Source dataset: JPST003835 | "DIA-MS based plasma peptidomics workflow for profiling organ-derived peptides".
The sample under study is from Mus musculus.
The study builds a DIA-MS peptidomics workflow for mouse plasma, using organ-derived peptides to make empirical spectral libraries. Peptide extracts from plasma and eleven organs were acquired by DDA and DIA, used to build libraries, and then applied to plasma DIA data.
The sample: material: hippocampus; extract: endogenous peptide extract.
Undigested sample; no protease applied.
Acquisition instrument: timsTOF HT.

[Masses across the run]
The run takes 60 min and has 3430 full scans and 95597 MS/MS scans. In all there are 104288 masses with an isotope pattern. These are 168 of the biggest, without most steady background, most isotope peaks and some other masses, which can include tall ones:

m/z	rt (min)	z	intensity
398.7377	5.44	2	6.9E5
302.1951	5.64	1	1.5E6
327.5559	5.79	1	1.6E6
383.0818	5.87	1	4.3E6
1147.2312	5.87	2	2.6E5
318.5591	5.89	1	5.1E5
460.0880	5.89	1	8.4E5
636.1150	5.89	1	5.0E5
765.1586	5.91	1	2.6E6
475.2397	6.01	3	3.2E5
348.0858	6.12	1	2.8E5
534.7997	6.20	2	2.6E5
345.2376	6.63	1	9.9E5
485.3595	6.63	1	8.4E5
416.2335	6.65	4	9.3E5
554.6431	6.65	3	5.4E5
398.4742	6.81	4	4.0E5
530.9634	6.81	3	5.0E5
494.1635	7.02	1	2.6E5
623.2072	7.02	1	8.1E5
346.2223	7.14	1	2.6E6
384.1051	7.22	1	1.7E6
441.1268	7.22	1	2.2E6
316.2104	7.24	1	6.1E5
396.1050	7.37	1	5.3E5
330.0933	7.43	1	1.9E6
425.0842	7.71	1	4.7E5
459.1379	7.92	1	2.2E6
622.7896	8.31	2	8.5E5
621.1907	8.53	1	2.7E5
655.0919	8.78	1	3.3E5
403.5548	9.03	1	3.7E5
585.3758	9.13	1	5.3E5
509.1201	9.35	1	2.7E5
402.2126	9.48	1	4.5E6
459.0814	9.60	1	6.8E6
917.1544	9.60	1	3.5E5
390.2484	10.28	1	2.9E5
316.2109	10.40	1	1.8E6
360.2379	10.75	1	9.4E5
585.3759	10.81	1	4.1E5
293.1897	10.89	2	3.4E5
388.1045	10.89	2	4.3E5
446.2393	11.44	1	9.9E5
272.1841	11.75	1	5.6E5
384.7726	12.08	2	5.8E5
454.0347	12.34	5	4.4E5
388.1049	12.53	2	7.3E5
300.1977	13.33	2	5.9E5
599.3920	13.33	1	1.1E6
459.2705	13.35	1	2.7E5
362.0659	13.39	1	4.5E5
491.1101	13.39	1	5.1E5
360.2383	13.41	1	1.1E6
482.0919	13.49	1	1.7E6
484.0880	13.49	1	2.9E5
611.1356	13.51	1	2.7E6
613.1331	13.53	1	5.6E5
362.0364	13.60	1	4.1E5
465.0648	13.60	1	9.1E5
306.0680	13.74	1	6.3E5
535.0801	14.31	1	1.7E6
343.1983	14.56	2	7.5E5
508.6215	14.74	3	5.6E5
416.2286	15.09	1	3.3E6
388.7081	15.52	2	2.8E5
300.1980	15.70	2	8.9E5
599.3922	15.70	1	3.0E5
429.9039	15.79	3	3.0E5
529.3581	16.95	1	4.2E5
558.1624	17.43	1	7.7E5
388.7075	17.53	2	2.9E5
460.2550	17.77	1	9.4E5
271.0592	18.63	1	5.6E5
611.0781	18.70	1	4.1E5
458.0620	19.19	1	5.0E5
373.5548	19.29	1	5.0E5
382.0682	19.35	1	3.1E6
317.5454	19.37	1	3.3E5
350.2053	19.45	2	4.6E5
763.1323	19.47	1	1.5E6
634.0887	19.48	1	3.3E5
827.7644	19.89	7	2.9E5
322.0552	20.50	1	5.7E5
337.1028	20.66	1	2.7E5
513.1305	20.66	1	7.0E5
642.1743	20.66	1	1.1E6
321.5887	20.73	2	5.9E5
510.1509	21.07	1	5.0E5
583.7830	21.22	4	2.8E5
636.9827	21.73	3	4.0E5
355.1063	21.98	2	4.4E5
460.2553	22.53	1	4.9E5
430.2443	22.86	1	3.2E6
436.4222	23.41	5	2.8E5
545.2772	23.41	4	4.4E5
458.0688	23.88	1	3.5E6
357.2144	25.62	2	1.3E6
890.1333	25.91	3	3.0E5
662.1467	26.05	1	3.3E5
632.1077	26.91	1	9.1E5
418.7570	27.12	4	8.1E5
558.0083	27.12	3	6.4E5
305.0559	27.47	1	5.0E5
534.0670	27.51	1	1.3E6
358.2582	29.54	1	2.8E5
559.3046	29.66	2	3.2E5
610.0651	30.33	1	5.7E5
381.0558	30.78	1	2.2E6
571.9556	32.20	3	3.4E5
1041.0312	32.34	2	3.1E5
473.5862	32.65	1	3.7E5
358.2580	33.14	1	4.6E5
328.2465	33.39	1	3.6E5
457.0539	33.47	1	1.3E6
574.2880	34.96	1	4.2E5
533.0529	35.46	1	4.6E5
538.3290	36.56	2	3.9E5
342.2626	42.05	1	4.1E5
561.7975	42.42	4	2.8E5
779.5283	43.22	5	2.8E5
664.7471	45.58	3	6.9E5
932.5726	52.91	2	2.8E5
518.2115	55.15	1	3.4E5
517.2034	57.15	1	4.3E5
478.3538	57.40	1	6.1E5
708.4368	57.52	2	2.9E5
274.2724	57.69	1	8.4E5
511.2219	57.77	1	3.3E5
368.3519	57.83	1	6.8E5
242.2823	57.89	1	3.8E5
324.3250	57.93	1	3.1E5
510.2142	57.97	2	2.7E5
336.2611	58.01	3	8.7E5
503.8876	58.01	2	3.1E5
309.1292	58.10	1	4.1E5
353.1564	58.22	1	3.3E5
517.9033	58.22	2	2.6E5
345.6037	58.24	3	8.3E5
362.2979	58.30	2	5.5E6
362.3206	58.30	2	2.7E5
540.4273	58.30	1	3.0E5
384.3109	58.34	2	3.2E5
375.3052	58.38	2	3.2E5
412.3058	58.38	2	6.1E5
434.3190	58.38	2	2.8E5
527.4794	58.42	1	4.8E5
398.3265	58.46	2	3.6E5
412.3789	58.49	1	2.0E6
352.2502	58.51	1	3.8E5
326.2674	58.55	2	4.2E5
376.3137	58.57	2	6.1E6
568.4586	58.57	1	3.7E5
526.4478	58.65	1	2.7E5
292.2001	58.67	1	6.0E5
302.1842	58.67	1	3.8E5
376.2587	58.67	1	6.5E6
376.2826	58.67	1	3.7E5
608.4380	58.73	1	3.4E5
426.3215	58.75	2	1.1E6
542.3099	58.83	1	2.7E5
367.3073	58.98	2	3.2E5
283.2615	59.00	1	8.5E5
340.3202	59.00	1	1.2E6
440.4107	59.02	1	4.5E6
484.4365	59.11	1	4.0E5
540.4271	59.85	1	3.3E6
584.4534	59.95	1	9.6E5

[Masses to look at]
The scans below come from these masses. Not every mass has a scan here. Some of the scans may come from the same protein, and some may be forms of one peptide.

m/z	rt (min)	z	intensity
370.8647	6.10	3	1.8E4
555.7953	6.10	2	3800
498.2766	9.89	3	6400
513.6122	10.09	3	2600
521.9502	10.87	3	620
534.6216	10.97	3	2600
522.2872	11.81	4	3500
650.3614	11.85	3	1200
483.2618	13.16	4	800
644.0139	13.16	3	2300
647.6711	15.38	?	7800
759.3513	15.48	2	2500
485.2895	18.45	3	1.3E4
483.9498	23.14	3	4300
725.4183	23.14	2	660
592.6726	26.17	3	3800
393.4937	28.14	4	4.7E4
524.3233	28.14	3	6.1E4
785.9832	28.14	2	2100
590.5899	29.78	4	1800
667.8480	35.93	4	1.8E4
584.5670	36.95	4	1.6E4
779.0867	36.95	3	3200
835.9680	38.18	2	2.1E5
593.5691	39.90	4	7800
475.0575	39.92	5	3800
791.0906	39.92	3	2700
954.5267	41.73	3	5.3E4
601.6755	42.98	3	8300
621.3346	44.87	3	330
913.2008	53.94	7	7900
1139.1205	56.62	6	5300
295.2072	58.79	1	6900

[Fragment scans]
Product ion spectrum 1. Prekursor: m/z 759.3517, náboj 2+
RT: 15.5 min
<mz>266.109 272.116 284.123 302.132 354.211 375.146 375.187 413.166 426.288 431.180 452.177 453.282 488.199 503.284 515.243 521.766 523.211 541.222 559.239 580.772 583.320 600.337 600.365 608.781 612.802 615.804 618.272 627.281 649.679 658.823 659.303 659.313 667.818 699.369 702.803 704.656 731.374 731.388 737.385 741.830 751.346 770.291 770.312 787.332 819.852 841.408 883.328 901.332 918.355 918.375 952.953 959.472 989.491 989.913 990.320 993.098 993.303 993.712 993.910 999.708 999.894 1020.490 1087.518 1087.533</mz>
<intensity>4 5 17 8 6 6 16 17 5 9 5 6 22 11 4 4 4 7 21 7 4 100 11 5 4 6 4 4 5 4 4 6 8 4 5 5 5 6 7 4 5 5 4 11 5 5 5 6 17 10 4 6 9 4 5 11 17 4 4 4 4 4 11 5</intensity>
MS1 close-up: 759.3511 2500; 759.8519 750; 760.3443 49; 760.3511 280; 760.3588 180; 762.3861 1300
Leading candidate: [Acetyl]-ASTEGANNMPKQVE
Match probability: 0.99
Other candidates: n/a
From: Excitatory amino acid transporter 2 (Slc1a2, P43006)
Peaks accounted for:
284.123 → b3-H2O
302.132 → b3
375.187 → y3
413.166 → b4-H2O
431.180 → b4
453.282 → internal-PKQV
488.199 → b5
503.284 → y4
541.222 → b6-H2O
559.239 → b6
583.320 → y5-NH3
600.337 → y5
608.781 → y11(2+)
627.281 → b12-H2O(2+)
659.313 → y12(2+)
731.374 → y6
770.291 → b8-NH3
787.332 → b8
901.332 → b9-NH3
918.355 → b9
959.472 → y8
1087.518 → y10

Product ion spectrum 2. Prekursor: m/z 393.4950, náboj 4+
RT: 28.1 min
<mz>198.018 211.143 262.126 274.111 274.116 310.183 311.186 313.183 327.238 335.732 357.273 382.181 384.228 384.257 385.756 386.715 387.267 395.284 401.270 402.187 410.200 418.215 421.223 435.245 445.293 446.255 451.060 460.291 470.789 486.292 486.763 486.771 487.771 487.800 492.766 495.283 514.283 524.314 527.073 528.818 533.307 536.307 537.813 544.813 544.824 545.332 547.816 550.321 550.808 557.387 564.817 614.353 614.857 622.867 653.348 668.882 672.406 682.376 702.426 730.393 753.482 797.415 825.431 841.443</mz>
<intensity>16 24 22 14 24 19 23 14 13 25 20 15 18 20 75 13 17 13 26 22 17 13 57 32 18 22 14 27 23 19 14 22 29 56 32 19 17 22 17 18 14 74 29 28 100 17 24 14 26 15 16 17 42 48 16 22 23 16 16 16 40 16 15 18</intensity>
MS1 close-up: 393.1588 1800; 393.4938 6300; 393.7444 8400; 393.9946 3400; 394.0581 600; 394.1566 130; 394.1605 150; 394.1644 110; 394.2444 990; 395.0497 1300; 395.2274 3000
Leading candidate: VKVGVNGFGRIGRLV
Match probability: 0.99
Other candidates: n/a
From: Glyceraldehyde-3-phosphate dehydrogenase (Gapdh, P16858)
Peaks accounted for:
211.143 → b2-NH3
327.238 → b3
384.257 → b4
385.756 → y7(2+)
387.267 → y3
487.800 → y9(2+)
536.307 → y10-NH3(2+)
544.824 → y10(2+)
557.387 → y5
614.353 → y12-NH3(2+)
622.867 → y12(2+)
672.406 → y13(2+)
753.482 → y7-NH3
841.443 → b9-NH3

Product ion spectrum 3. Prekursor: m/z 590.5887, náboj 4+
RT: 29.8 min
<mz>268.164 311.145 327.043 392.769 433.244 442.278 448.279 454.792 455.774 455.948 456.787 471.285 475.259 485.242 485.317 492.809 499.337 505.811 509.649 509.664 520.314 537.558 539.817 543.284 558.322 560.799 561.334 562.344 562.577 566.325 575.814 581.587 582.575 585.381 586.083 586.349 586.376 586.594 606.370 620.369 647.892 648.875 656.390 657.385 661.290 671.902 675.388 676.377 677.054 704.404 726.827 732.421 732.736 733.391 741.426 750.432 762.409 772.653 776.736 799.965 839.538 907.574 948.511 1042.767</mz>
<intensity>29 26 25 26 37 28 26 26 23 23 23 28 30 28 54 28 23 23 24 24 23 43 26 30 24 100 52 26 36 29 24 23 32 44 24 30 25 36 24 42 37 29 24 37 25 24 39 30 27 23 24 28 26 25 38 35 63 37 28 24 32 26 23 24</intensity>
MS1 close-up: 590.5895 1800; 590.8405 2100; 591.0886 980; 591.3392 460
Leading candidate: [Acetyl]-ATLLRSKLTNVATSVSNKSQAK
Match probability: 0.90
Other candidates: n/a
From: Vesicular inhibitory amino acid transporter (Slc32a1, O35633)
Peaks accounted for:
433.244 → y4
471.285 → b13(3+)
485.317 → internal-LRSK
560.799 → y11(2+)
561.334 → y5
586.083 → parent-H2O(4+)
620.369 → b11(2+)
675.388 → y6
741.426 → b14-NH3(2+)
762.409 → y7
907.574 → b8-H2O
948.511 → y9

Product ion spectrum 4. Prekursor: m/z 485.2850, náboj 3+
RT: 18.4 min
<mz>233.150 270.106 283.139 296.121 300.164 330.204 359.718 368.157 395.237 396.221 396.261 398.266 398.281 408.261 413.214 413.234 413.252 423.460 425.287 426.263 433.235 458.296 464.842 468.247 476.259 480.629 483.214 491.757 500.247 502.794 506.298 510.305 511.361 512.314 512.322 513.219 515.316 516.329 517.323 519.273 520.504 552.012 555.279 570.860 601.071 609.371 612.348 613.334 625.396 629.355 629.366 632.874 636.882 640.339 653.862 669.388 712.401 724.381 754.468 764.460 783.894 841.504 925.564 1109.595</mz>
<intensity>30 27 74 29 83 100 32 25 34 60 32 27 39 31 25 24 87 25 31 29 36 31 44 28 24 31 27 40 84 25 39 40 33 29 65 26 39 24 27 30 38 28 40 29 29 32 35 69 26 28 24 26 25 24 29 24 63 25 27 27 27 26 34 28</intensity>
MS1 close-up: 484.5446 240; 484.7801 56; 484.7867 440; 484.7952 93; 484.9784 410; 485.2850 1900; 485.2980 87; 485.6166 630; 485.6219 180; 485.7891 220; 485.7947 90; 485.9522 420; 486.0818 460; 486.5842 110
Leading candidate: AENGKLVINGKPIT
Match probability: 0.99
Other candidates: n/a
From: Glyceraldehyde-3-phosphate dehydrogenase (Gapdh, P16858)
Peaks accounted for:
233.150 → y2
330.204 → y3
396.261 → internal-GKPI
413.252 → b8(2+)
458.296 → y4
483.214 → b5-NH3
500.247 → b5
515.316 → y5
613.334 → b6
629.366 → y6
712.401 → b7
841.504 → y8

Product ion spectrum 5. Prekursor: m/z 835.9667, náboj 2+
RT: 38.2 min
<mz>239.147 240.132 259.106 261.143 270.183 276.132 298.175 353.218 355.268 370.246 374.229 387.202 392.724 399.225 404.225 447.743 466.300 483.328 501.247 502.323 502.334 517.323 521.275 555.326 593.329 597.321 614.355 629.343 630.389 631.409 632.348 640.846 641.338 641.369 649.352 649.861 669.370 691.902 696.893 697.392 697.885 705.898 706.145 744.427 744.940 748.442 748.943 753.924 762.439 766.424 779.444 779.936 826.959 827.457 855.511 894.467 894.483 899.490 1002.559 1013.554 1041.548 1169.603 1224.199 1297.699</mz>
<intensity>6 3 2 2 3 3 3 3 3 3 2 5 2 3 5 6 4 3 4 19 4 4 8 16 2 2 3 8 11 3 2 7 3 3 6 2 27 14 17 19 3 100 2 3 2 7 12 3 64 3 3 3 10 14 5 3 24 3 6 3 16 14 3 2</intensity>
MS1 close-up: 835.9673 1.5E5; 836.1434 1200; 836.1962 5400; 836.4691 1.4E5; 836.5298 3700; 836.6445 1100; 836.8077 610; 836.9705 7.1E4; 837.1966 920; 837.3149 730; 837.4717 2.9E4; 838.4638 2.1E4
Leading candidate: [Acetyl]-AALTRNPQFQKLLE
Match probability: 0.99
Other candidates: n/a
From: Glucose-6-phosphate isomerase (Gpi, P06745)
Peaks accounted for:
261.143 → y2
270.183 → a3
276.132 → internal-QF
298.175 → b3
355.268 → internal-KLL
370.246 → internal-QKL
374.229 → y3
399.225 → b4
447.743 → b8(2+)
483.328 → internal-QKLL
501.247 → internal-PQFQ
502.323 → y4
521.275 → b9(2+)
555.326 → b5
629.343 → internal-PQFQK
630.389 → y5
640.846 → b11-NH3(2+)
641.369 → a6
649.352 → b11(2+)
669.370 → b6
696.893 → b12-H2O(2+)
697.392 → b12-NH3(2+)
705.898 → b12(2+)
753.924 → b13-NH3(2+)
762.439 → b13(2+)
766.424 → b7
779.444 → y13(2+)
826.959 → parent-H2O(2+)
827.457 → parent-NH3(2+)
894.483 → b8
1002.559 → y8
1013.554 → a9
1041.548 → b9
1169.603 → b10
1297.699 → b11

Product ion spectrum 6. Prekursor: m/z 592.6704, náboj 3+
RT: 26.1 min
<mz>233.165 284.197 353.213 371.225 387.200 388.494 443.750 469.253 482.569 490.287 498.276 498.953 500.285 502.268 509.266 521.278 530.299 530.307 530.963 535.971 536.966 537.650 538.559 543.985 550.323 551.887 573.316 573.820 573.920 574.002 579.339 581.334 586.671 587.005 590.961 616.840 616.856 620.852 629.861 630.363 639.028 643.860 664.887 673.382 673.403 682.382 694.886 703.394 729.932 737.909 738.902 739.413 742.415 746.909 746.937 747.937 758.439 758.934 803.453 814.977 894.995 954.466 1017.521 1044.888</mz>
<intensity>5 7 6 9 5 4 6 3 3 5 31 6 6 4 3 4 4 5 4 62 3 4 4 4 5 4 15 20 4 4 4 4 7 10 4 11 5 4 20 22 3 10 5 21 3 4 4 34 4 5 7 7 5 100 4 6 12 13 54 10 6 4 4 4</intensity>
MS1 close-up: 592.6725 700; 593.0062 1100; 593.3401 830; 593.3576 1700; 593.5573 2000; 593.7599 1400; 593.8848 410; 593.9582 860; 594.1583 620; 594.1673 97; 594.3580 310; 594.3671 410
Leading candidate: GLISFIKQQRDTKLE
Match probability: 0.99
Other candidates: n/a
From: Glucose-6-phosphate isomerase (Gpi, P06745)
Peaks accounted for:
284.197 → b3
353.213 → b4-H2O
371.225 → b4
490.287 → y4
498.276 → y12(3+)
500.285 → b5-H2O
509.266 → y8(2+)
535.971 → y13(3+)
573.316 → y9(2+)
573.820 → y9(2+)+i
586.671 → parent-H2O(3+)
587.005 → parent-NH3(3+)
620.852 → y10-H2O(2+)
629.861 → y10(2+)
630.363 → y10(2+)+i
643.860 → b11(2+)
694.886 → y11-NH3(2+)
703.394 → y11(2+)
737.909 → y12-H2O(2+)
746.909 → y12(2+)
758.439 → b13(2+)
758.934 → b13(2+)+i
803.453 → y13(2+)
814.977 → b14(2+)
1017.521 → y8

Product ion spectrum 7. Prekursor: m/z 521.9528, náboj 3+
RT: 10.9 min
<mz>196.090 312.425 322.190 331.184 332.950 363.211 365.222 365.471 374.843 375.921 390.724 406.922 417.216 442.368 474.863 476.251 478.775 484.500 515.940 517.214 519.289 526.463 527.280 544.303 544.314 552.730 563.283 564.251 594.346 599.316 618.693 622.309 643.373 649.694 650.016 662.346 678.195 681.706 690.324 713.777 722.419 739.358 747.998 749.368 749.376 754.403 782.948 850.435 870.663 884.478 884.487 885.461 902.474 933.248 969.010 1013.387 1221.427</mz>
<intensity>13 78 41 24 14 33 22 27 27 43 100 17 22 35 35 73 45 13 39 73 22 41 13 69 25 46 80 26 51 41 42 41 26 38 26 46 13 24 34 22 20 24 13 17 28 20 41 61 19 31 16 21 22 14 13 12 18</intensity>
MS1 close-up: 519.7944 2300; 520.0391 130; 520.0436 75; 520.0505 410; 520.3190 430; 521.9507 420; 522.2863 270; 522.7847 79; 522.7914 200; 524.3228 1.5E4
Leading candidate: SKLTNVATSVSNKSQ
Match probability: 0.99
Other candidates: n/a
From: Vesicular inhibitory amino acid transporter (Slc32a1, O35633)
Peaks accounted for:
322.190 → b6(2+)
476.251 → y4
515.940 → parent-H2O(3+)
527.280 → b5-NH3
544.314 → b5
563.283 → y5
643.373 → b6
662.346 → y6
749.376 → y7
850.435 → y8
884.487 → b9-H2O
885.461 → b9-NH3

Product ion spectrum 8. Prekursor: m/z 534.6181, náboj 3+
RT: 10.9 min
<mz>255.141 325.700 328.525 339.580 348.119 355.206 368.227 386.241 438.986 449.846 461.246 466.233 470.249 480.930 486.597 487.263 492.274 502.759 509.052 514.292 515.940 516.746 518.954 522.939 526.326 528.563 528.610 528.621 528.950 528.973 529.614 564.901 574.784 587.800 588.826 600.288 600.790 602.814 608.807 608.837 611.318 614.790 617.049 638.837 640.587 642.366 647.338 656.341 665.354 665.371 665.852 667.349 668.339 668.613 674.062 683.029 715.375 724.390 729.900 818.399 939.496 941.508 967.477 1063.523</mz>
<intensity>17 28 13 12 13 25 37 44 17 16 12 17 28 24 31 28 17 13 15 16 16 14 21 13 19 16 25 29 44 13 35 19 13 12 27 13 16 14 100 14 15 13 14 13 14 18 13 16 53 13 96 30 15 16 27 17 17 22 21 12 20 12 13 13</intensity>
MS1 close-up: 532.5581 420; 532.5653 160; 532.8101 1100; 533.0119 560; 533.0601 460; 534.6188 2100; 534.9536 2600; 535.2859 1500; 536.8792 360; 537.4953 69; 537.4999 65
Leading candidate: GSKINYTENRAVLH
Match probability: 0.90
Other candidates: n/a
From: Glucose-6-phosphate isomerase (Gpi, P06745)
Peaks accounted for:
255.141 → b3-H2O
355.206 → y6(2+)
368.227 → y3
386.241 → b4
461.246 → y8-H2O(2+)
470.249 → y8(2+)
486.597 → y12(3+)
528.610 → parent-H2O(3+)
528.950 → parent-NH3(3+)
600.288 → y10-NH3(2+)
600.790 → y10-NH3(2+)+i
608.807 → y10(2+)
656.341 → y11-H2O(2+)
665.354 → y11(2+)
667.349 → b12(2+)
715.375 → b13-NH3(2+)
939.496 → y8

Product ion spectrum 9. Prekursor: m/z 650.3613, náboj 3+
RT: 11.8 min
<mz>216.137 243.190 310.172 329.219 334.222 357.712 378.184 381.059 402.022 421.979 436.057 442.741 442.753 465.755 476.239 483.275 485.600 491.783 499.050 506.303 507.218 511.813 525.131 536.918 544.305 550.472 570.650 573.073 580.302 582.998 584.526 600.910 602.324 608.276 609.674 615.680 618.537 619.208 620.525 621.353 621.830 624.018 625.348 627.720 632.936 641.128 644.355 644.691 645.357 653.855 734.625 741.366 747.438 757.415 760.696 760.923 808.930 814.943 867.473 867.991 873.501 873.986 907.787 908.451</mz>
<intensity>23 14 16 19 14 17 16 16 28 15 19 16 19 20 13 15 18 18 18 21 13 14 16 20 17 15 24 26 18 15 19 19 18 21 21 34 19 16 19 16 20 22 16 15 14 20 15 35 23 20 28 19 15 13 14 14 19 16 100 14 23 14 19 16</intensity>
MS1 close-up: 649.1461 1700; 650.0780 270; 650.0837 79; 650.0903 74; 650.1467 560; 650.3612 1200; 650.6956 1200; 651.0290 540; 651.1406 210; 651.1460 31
Leading candidate: SKLTNVATSVSNKSQAKVS
Match probability: 0.90
Other candidates: n/a
From: Vesicular inhibitory amino acid transporter (Slc32a1, O35633)
Peaks accounted for:
216.137 → b2
310.172 → y6(2+)
329.219 → b3
357.712 → b7(2+)
442.741 → b9-H2O(2+)
465.755 → y9-H2O(2+)
544.305 → b5
602.324 → y6-NH3
621.353 → y18(3+)
644.355 → parent-H2O(3+)
644.691 → parent-NH3(3+)
653.855 → y13(2+)
747.438 → y7
808.930 → b16(2+)
867.473 → y17(2+)

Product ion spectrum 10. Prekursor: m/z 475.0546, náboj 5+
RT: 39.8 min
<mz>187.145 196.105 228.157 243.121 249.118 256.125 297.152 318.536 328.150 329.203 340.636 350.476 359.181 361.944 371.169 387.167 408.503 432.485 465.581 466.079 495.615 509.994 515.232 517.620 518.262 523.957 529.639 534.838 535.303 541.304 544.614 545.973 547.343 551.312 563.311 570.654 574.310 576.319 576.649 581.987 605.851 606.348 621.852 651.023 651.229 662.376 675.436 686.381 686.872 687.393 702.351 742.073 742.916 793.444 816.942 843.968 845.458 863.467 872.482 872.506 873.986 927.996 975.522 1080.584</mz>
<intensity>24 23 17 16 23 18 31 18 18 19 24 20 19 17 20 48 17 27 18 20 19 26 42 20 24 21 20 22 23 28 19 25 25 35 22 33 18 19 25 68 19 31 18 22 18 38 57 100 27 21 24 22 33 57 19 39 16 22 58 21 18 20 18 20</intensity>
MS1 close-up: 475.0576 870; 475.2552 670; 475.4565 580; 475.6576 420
Leading candidate: MSPAQLGTTIYKEFEKRKML
Match probability: 0.99
Other candidates: n/a
From: Succinate--CoA ligase [ADP/GDP-forming] subunit alpha, mitochondrial (Suclg1, Q9WUM5)
Peaks accounted for:
387.167 → b4
495.615 → y11(3+)
515.232 → b5
547.343 → y4
581.987 → y14(3+)
662.376 → y16(3+)
675.436 → y5
686.381 → y10(2+)
702.351 → b13-NH3(2+)
742.916 → y11(2+)
793.444 → y12(2+)
843.968 → y13(2+)
863.467 → y14-H2O(2+)
872.482 → y14(2+)
1080.584 → y8

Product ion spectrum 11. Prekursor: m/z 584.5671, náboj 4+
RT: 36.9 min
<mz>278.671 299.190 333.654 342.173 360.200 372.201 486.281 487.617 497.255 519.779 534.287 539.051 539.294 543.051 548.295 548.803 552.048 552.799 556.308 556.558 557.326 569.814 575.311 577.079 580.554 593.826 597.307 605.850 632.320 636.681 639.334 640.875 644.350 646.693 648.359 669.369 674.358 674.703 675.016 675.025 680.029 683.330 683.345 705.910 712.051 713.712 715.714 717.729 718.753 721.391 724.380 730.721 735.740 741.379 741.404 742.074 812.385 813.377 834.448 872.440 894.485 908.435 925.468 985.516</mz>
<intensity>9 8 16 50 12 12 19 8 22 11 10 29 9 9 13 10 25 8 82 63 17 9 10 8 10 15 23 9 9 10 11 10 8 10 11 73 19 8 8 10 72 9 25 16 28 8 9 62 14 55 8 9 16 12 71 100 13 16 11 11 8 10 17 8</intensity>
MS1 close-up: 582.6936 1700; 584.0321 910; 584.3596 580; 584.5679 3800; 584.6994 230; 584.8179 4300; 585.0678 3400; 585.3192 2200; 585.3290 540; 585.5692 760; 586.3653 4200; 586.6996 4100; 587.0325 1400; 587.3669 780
Against scan 5, this peptide measures about 664.32 Da heavier. Recurring here: scan 5's b6 and b8. Shifted by that mass: scan 5's y2 to 925.468 (y7 here).
Leading candidate: [Acetyl]-AALTRNPQFQKLLEWHRAN
Match probability: 0.99
Other candidates: n/a
From: Glucose-6-phosphate isomerase (Gpi, P06745)
Peaks accounted for:
333.654 → y5-NH3(2+)
342.173 → y5(2+)
360.200 → y3
372.201 → internal-TRN
497.255 → y4
519.779 → y8(2+)
556.308 → y13(3+)
575.311 → y9-NH3(2+)
639.334 → y10-NH3(2+)
669.369 → b6
680.029 → y16(3+)
683.330 → y5
717.729 → y17(3+)
721.391 → y11(2+)
741.404 → y18(3+)
812.385 → y6
894.485 → b8
908.435 → y7-NH3
925.468 → y7

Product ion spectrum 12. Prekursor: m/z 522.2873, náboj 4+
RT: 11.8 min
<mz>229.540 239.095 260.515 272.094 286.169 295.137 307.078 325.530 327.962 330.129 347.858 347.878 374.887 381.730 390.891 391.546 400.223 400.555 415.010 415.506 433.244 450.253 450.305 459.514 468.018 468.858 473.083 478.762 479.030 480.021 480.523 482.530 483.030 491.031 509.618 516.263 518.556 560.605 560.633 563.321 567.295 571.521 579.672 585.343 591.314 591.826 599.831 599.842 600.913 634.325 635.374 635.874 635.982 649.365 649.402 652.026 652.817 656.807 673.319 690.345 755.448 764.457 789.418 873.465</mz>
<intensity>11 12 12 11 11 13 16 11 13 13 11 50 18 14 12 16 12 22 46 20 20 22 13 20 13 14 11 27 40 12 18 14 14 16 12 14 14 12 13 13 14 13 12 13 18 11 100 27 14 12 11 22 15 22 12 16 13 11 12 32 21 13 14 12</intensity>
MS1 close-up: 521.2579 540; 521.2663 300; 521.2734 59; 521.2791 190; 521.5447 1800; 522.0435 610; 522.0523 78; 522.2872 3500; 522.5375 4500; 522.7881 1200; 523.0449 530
Leading candidate: RAQLRHHGLEVVIKNDSN
Match probability: 0.90
Other candidates: n/a
From: Upstream stimulatory factor 1 (Usf1, Q61069)
Peaks accounted for:
381.730 → b6(2+)
400.223 → b10(3+)
433.244 → b11(3+)
450.253 → b7(2+)
478.762 → b8(2+)
591.314 → b10-NH3(2+)
599.831 → b10(2+)
649.365 → b11(2+)
652.026 → b17(3+)
673.319 → y6-NH3
690.345 → y6
755.448 → b13(2+)
789.418 → y7

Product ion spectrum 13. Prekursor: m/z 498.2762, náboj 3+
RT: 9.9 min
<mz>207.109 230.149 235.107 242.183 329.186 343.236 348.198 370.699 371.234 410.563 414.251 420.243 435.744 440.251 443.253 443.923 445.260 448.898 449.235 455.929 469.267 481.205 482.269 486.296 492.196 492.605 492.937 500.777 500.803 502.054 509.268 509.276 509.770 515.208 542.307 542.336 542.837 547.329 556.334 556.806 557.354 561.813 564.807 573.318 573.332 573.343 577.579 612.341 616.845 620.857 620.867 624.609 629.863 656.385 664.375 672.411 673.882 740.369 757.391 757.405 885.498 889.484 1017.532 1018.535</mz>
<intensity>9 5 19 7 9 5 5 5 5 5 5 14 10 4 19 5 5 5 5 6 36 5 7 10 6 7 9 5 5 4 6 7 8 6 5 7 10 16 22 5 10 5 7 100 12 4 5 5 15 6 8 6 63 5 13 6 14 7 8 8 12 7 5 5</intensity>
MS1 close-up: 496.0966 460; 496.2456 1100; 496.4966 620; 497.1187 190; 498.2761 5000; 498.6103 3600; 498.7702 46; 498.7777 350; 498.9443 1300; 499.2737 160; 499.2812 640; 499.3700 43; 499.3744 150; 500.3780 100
Against scan 6, this peptide measures about 283.18 Da lighter. The peaks in common include that scan's y8, y8(2+), y9(2+) and y10(2+). Moved by the same mass, divided by the ion's charge: scan 6's b13(2+) to 616.845 (b10(2+) here).
Leading candidate: SFIKQQRDTKLE
Match probability: 0.90
Other candidates: n/a
From: Glucose-6-phosphate isomerase (Gpi, P06745)
Peaks accounted for:
207.109 → a2
230.149 → internal-TK
235.107 → b2
343.236 → internal-TKL
348.198 → b3
371.234 → y3-H2O
420.243 → y10(3+)
435.744 → b7-H2O(2+)
469.267 → y11(3+)
492.605 → parent-NH3(3+)
492.937 → parent-NH3(3+)+i
509.268 → y8(2+)
564.807 → y9-NH3(2+)
573.318 → y9(2+)
616.845 → b10(2+)
620.857 → y10-H2O(2+)
629.863 → y10(2+)
664.375 → b11-H2O(2+)
889.484 → y7
1017.532 → y8
1018.535 → y8+i

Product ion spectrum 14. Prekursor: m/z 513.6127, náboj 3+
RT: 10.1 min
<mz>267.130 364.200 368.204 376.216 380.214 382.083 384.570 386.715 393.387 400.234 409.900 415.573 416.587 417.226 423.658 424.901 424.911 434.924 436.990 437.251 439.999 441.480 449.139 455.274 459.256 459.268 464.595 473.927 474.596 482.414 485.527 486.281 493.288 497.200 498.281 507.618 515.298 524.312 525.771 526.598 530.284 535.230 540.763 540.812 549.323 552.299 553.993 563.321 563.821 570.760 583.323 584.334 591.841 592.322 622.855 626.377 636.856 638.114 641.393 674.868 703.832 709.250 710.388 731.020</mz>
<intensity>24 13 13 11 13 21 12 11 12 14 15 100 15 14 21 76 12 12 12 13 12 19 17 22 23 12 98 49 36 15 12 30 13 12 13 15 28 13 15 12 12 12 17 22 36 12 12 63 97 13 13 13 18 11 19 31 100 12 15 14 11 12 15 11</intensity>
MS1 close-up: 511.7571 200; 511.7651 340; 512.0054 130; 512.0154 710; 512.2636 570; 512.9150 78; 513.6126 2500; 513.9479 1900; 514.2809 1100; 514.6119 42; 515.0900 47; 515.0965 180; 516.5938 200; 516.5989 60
Leading candidate: AVRNGKYKAHFFT
Match probability: 0.98
Other candidates: n/a
From: Arylsulfatase A (Arsa, P50428)
Peaks accounted for:
267.130 → y4-H2O(2+)
386.715 → b7-NH3(2+)
459.268 → b8(2+)
486.281 → b9-NH3(2+)
498.281 → b5
563.321 → b10(2+)
626.377 → b6
636.856 → b11(2+)
710.388 → b12(2+)

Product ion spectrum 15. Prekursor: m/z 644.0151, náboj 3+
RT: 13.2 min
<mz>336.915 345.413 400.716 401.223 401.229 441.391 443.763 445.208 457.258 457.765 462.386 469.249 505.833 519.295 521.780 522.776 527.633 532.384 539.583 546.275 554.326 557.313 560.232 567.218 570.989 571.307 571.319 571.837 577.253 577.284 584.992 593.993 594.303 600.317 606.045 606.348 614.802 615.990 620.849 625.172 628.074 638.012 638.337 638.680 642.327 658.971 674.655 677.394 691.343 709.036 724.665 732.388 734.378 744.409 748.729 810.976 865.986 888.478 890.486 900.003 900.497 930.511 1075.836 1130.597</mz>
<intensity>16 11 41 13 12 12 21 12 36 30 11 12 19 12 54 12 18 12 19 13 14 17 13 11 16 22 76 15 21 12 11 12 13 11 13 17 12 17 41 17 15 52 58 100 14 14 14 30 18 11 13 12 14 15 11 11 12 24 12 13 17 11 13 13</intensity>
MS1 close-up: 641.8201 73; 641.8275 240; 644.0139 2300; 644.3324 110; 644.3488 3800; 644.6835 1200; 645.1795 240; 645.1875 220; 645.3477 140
Relative to scan 12, this peptide measures about 156.10 Da lighter. Moved by the same mass, divided by the ion's charge: that scan's b8(2+) to 400.716 (b7(2+) here), b10(2+) to 521.780 (b9(2+) here), b11(2+) to 571.319 (b10(2+) here), b13(2+) to 677.394 (b12(2+) here).
Leading candidate: AQLRHHGLEVVIKNDSN
Match probability: 0.99
Other candidates: n/a
From: Upstream stimulatory factor 1 (Usf1, Q61069)
Peaks accounted for:
400.716 → b7(2+)
457.258 → b8(2+)
521.780 → b9(2+)
560.232 → y5-NH3
571.319 → b10(2+)
577.253 → y5
606.348 → b5
620.849 → b11(2+)
638.012 → parent-H2O(3+)
638.337 → parent-NH3(3+)
677.394 → b12(2+)
865.986 → y15(2+)
888.478 → y8
890.486 → b16-H2O(2+)
1130.597 → y10

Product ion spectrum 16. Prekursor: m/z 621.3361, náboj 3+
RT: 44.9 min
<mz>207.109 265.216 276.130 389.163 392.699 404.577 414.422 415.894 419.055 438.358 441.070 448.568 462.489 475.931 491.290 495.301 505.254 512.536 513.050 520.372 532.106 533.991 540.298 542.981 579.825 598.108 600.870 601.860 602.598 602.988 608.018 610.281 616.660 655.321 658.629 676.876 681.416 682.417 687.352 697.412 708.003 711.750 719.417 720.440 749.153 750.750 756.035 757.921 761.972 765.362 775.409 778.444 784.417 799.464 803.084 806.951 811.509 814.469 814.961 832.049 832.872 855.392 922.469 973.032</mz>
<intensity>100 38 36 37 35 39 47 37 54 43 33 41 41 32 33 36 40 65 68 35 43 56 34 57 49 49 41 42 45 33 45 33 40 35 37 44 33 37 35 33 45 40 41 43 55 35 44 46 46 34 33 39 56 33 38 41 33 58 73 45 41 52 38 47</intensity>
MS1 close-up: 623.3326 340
Leading candidate: SFLDAFRLKPSLLHMS
Match probability: 0.90
Other candidates: n/a
From: Amyloid-beta A4 precursor protein-binding family B member 3 (Apbb3, Q8R1C9)
Peaks accounted for:
207.109 → a2
392.699 → y7(2+)
579.825 → b10-NH3(2+)
687.352 → y6
757.921 → y13(2+)
784.417 → y7
814.469 → y14(2+)

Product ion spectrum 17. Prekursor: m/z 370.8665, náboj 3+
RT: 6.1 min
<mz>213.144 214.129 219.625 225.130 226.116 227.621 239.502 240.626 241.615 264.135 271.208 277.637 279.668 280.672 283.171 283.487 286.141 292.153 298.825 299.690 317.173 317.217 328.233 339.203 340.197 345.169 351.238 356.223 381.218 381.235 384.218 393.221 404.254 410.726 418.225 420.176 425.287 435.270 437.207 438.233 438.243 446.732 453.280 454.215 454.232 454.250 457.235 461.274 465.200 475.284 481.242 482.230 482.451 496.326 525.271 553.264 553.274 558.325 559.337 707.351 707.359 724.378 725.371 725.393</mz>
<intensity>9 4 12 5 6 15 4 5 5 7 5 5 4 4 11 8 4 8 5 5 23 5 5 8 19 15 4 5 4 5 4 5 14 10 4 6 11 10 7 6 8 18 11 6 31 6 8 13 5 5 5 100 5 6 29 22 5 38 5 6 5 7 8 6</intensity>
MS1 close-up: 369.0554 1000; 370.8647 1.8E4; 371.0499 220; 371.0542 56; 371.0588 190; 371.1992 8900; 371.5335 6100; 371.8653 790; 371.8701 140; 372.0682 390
Leading candidate: GRMHAPGKGLS
Match probability: 0.90
Other candidates: n/a
Peaks accounted for:
214.129 → b2
241.615 → b4(2+)
279.668 → y6(2+)
317.173 → a3
340.197 → internal-PGKG
345.169 → b3
404.254 → y4
418.225 → b8(2+)
446.732 → b9(2+)
453.280 → internal-PGKGL
454.232 → a4
461.274 → y5
465.200 → b4-NH3
482.230 → b4
525.271 → a5
553.264 → b5
558.325 → y6
707.351 → b7

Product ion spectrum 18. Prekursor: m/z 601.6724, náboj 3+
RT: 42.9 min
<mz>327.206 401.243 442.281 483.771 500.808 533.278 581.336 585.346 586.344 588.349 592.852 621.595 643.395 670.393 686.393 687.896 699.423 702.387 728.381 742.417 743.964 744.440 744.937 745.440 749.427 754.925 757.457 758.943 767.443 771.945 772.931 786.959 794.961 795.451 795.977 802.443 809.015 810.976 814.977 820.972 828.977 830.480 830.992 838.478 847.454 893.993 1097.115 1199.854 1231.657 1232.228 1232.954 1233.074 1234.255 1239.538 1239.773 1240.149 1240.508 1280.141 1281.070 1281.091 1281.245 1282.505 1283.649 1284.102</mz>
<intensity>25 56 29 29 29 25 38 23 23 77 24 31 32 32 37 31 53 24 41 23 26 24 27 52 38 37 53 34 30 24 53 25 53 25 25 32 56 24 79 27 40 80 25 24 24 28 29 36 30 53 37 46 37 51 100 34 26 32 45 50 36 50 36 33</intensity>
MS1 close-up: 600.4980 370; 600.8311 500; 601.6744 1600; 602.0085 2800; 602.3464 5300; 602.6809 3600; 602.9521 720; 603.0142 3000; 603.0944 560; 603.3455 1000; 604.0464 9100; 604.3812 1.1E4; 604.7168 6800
Leading candidate: [Acetyl]-TATLRPYLSAVRATLQ
Match probability: 0.99
Other candidates: n/a
From: Actin-related protein 2/3 complex subunit 4 (Arpc4, P59999)
Peaks accounted for:
588.349 → y5
670.393 → y6-NH3
686.393 → b12(2+)
687.896 → y12(2+)
744.440 → y13(2+)
744.937 → y13(2+)+i
794.961 → y14(2+)
828.977 → b15(2+)
830.480 → y15(2+)

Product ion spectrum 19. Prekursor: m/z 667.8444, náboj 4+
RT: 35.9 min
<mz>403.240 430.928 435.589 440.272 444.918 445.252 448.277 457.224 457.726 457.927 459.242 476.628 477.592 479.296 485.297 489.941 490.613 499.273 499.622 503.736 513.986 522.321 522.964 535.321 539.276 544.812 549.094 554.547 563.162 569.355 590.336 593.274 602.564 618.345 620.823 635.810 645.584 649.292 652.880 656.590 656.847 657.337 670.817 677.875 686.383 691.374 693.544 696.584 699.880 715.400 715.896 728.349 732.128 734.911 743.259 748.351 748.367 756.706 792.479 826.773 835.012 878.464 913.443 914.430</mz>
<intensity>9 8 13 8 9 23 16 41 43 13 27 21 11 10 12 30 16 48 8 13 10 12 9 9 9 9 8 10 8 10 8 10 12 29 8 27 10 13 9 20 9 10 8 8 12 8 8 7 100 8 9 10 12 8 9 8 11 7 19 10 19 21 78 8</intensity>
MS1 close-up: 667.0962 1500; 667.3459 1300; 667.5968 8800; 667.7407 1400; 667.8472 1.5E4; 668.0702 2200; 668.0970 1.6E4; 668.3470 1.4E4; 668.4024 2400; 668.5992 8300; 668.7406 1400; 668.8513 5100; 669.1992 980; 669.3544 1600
Leading candidate: TGKSPRKSVFFYPPYPDEIHGVF
Match probability: 0.90
Other candidates: n/a
From: Arylsulfatase A (Arsa, P50428)
Peaks accounted for:
457.224 → y8(2+)
457.726 → y8(2+)+i
499.273 → b13(3+)
544.812 → b10(2+)
618.345 → b11(2+)
635.810 → y11(2+)
649.292 → internal-PDEIHG
691.374 → b12-NH3(2+)
699.880 → b12(2+)
878.464 → b15(2+)
913.443 → y8

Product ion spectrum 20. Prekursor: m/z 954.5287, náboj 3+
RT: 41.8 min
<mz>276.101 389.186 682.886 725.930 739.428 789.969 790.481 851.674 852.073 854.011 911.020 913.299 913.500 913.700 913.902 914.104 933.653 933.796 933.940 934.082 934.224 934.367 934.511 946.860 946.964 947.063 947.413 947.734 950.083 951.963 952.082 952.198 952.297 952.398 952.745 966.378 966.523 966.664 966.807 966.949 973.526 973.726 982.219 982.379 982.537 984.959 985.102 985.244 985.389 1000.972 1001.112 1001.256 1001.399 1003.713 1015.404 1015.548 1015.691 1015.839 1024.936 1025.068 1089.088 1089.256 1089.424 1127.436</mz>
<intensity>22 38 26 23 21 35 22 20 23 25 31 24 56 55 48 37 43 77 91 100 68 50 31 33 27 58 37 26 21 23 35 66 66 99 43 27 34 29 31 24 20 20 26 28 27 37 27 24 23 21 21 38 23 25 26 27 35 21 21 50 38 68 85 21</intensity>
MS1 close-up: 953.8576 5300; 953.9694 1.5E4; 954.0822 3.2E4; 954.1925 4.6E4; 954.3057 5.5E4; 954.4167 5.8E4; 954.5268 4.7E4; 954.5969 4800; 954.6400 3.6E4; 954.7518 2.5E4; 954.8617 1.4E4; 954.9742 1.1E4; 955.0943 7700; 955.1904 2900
Leading candidate: no peptide assigned

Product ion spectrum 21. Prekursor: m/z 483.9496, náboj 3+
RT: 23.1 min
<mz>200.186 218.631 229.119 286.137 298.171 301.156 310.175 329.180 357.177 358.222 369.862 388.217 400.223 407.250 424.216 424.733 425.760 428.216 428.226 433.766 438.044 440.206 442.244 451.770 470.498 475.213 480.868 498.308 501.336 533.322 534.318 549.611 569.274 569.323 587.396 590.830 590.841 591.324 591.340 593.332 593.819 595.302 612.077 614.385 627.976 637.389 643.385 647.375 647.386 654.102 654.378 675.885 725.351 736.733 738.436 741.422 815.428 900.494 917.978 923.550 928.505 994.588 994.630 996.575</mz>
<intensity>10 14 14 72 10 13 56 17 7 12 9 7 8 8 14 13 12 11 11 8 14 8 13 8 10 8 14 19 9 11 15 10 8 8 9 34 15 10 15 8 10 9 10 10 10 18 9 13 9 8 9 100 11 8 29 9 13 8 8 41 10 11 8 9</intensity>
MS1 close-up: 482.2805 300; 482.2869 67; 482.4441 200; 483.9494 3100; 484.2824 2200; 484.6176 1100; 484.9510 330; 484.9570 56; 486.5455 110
Leading candidate: VGLDAAGKTTILYK
Match probability: 0.99
Other candidates: n/a
From: ADP-ribosylation factor 1 (Arf1, P84078) (or a close relative)
Peaks accounted for:
286.137 → internal-GLD
310.175 → y2
357.177 → internal-GLDA
388.217 → internal-GKTT
433.766 → y7(2+)
533.322 → y10(2+)
590.830 → y11(2+)
637.389 → y5
647.375 → y12(2+)
675.885 → y13(2+)
738.436 → y6
923.550 → y8
994.588 → y9

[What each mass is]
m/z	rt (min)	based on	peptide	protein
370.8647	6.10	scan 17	GRMHAPGKGLS	-
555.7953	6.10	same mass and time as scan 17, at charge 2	GRMHAPGKGLS	-
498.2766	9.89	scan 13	SFIKQQRDTKLE	Gpi
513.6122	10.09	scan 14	AVRNGKYKAHFFT	Arsa
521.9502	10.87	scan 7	SKLTNVATSVSNKSQ	Slc32a1
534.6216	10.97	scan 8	GSKINYTENRAVLH	Gpi
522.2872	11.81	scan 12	RAQLRHHGLEVVIKNDSN	Usf1
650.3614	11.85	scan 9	SKLTNVATSVSNKSQAKVS	Slc32a1
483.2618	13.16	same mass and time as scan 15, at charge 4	AQLRHHGLEVVIKNDSN	Usf1
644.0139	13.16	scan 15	AQLRHHGLEVVIKNDSN	Usf1
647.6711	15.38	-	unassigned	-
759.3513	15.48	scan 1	[Acetyl]-ASTEGANNMPKQVE	Slc1a2
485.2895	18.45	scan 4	AENGKLVINGKPIT	Gapdh
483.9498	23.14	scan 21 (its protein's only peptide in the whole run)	VGLDAAGKTTILYK	Arf1 (or a close relative) (rests on one peptide)
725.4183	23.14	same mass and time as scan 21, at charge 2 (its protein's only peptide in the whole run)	VGLDAAGKTTILYK	Arf1 (or a close relative) (rests on one peptide)
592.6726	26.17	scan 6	GLISFIKQQRDTKLE	Gpi
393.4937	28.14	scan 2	VKVGVNGFGRIGRLV	Gapdh
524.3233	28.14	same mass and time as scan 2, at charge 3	VKVGVNGFGRIGRLV	Gapdh
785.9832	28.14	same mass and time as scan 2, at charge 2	VKVGVNGFGRIGRLV	Gapdh
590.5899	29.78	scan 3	[Acetyl]-ATLLRSKLTNVATSVSNKSQAK	Slc32a1
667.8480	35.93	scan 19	TGKSPRKSVFFYPPYPDEIHGVF	Arsa
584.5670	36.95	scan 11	[Acetyl]-AALTRNPQFQKLLEWHRAN	Gpi
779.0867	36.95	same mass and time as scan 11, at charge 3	[Acetyl]-AALTRNPQFQKLLEWHRAN	Gpi
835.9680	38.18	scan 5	[Acetyl]-AALTRNPQFQKLLE	Gpi
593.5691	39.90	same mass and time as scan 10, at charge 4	MSPAQLGTTIYKEFEKRKML	Suclg1
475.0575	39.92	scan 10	MSPAQLGTTIYKEFEKRKML	Suclg1
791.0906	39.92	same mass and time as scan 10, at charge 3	MSPAQLGTTIYKEFEKRKML	Suclg1
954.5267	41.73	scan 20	unassigned	-
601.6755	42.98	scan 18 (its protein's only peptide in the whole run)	[Acetyl]-TATLRPYLSAVRATLQ	Arpc4 (rests on one peptide)
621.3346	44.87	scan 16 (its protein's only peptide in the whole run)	SFLDAFRLKPSLLHMS	Apbb3 (rests on one peptide)
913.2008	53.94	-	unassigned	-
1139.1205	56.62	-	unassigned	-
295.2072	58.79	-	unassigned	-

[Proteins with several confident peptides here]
- Scans 2 and 4: 2 peptides of Glyceraldehyde-3-phosphate dehydrogenase (Gapdh, P16858). These scans cover residues 2-16 and 60-73 of its 333 residues.
- Scans 3, 7 and 9: 3 peptides of Vesicular inhibitory amino acid transporter (Slc32a1, O35633). These scans cover residues 2-25 of its 525 residues.
- Scans 5, 6, 8, 11 and 13: 5 peptides of Glucose-6-phosphate isomerase (Gpi, P06745). These scans cover residues 2-20, 87-100 and 544-558 of its 558 residues.
- Scans 12 and 15: 2 peptides of Upstream stimulatory factor 1 (Usf1, Q61069). These scans cover residues 293-310 of its 310 residues.
- Scans 14 and 19: 2 peptides of Arylsulfatase A (Arsa, P50428). These scans cover residues 364-399 of its 506 residues.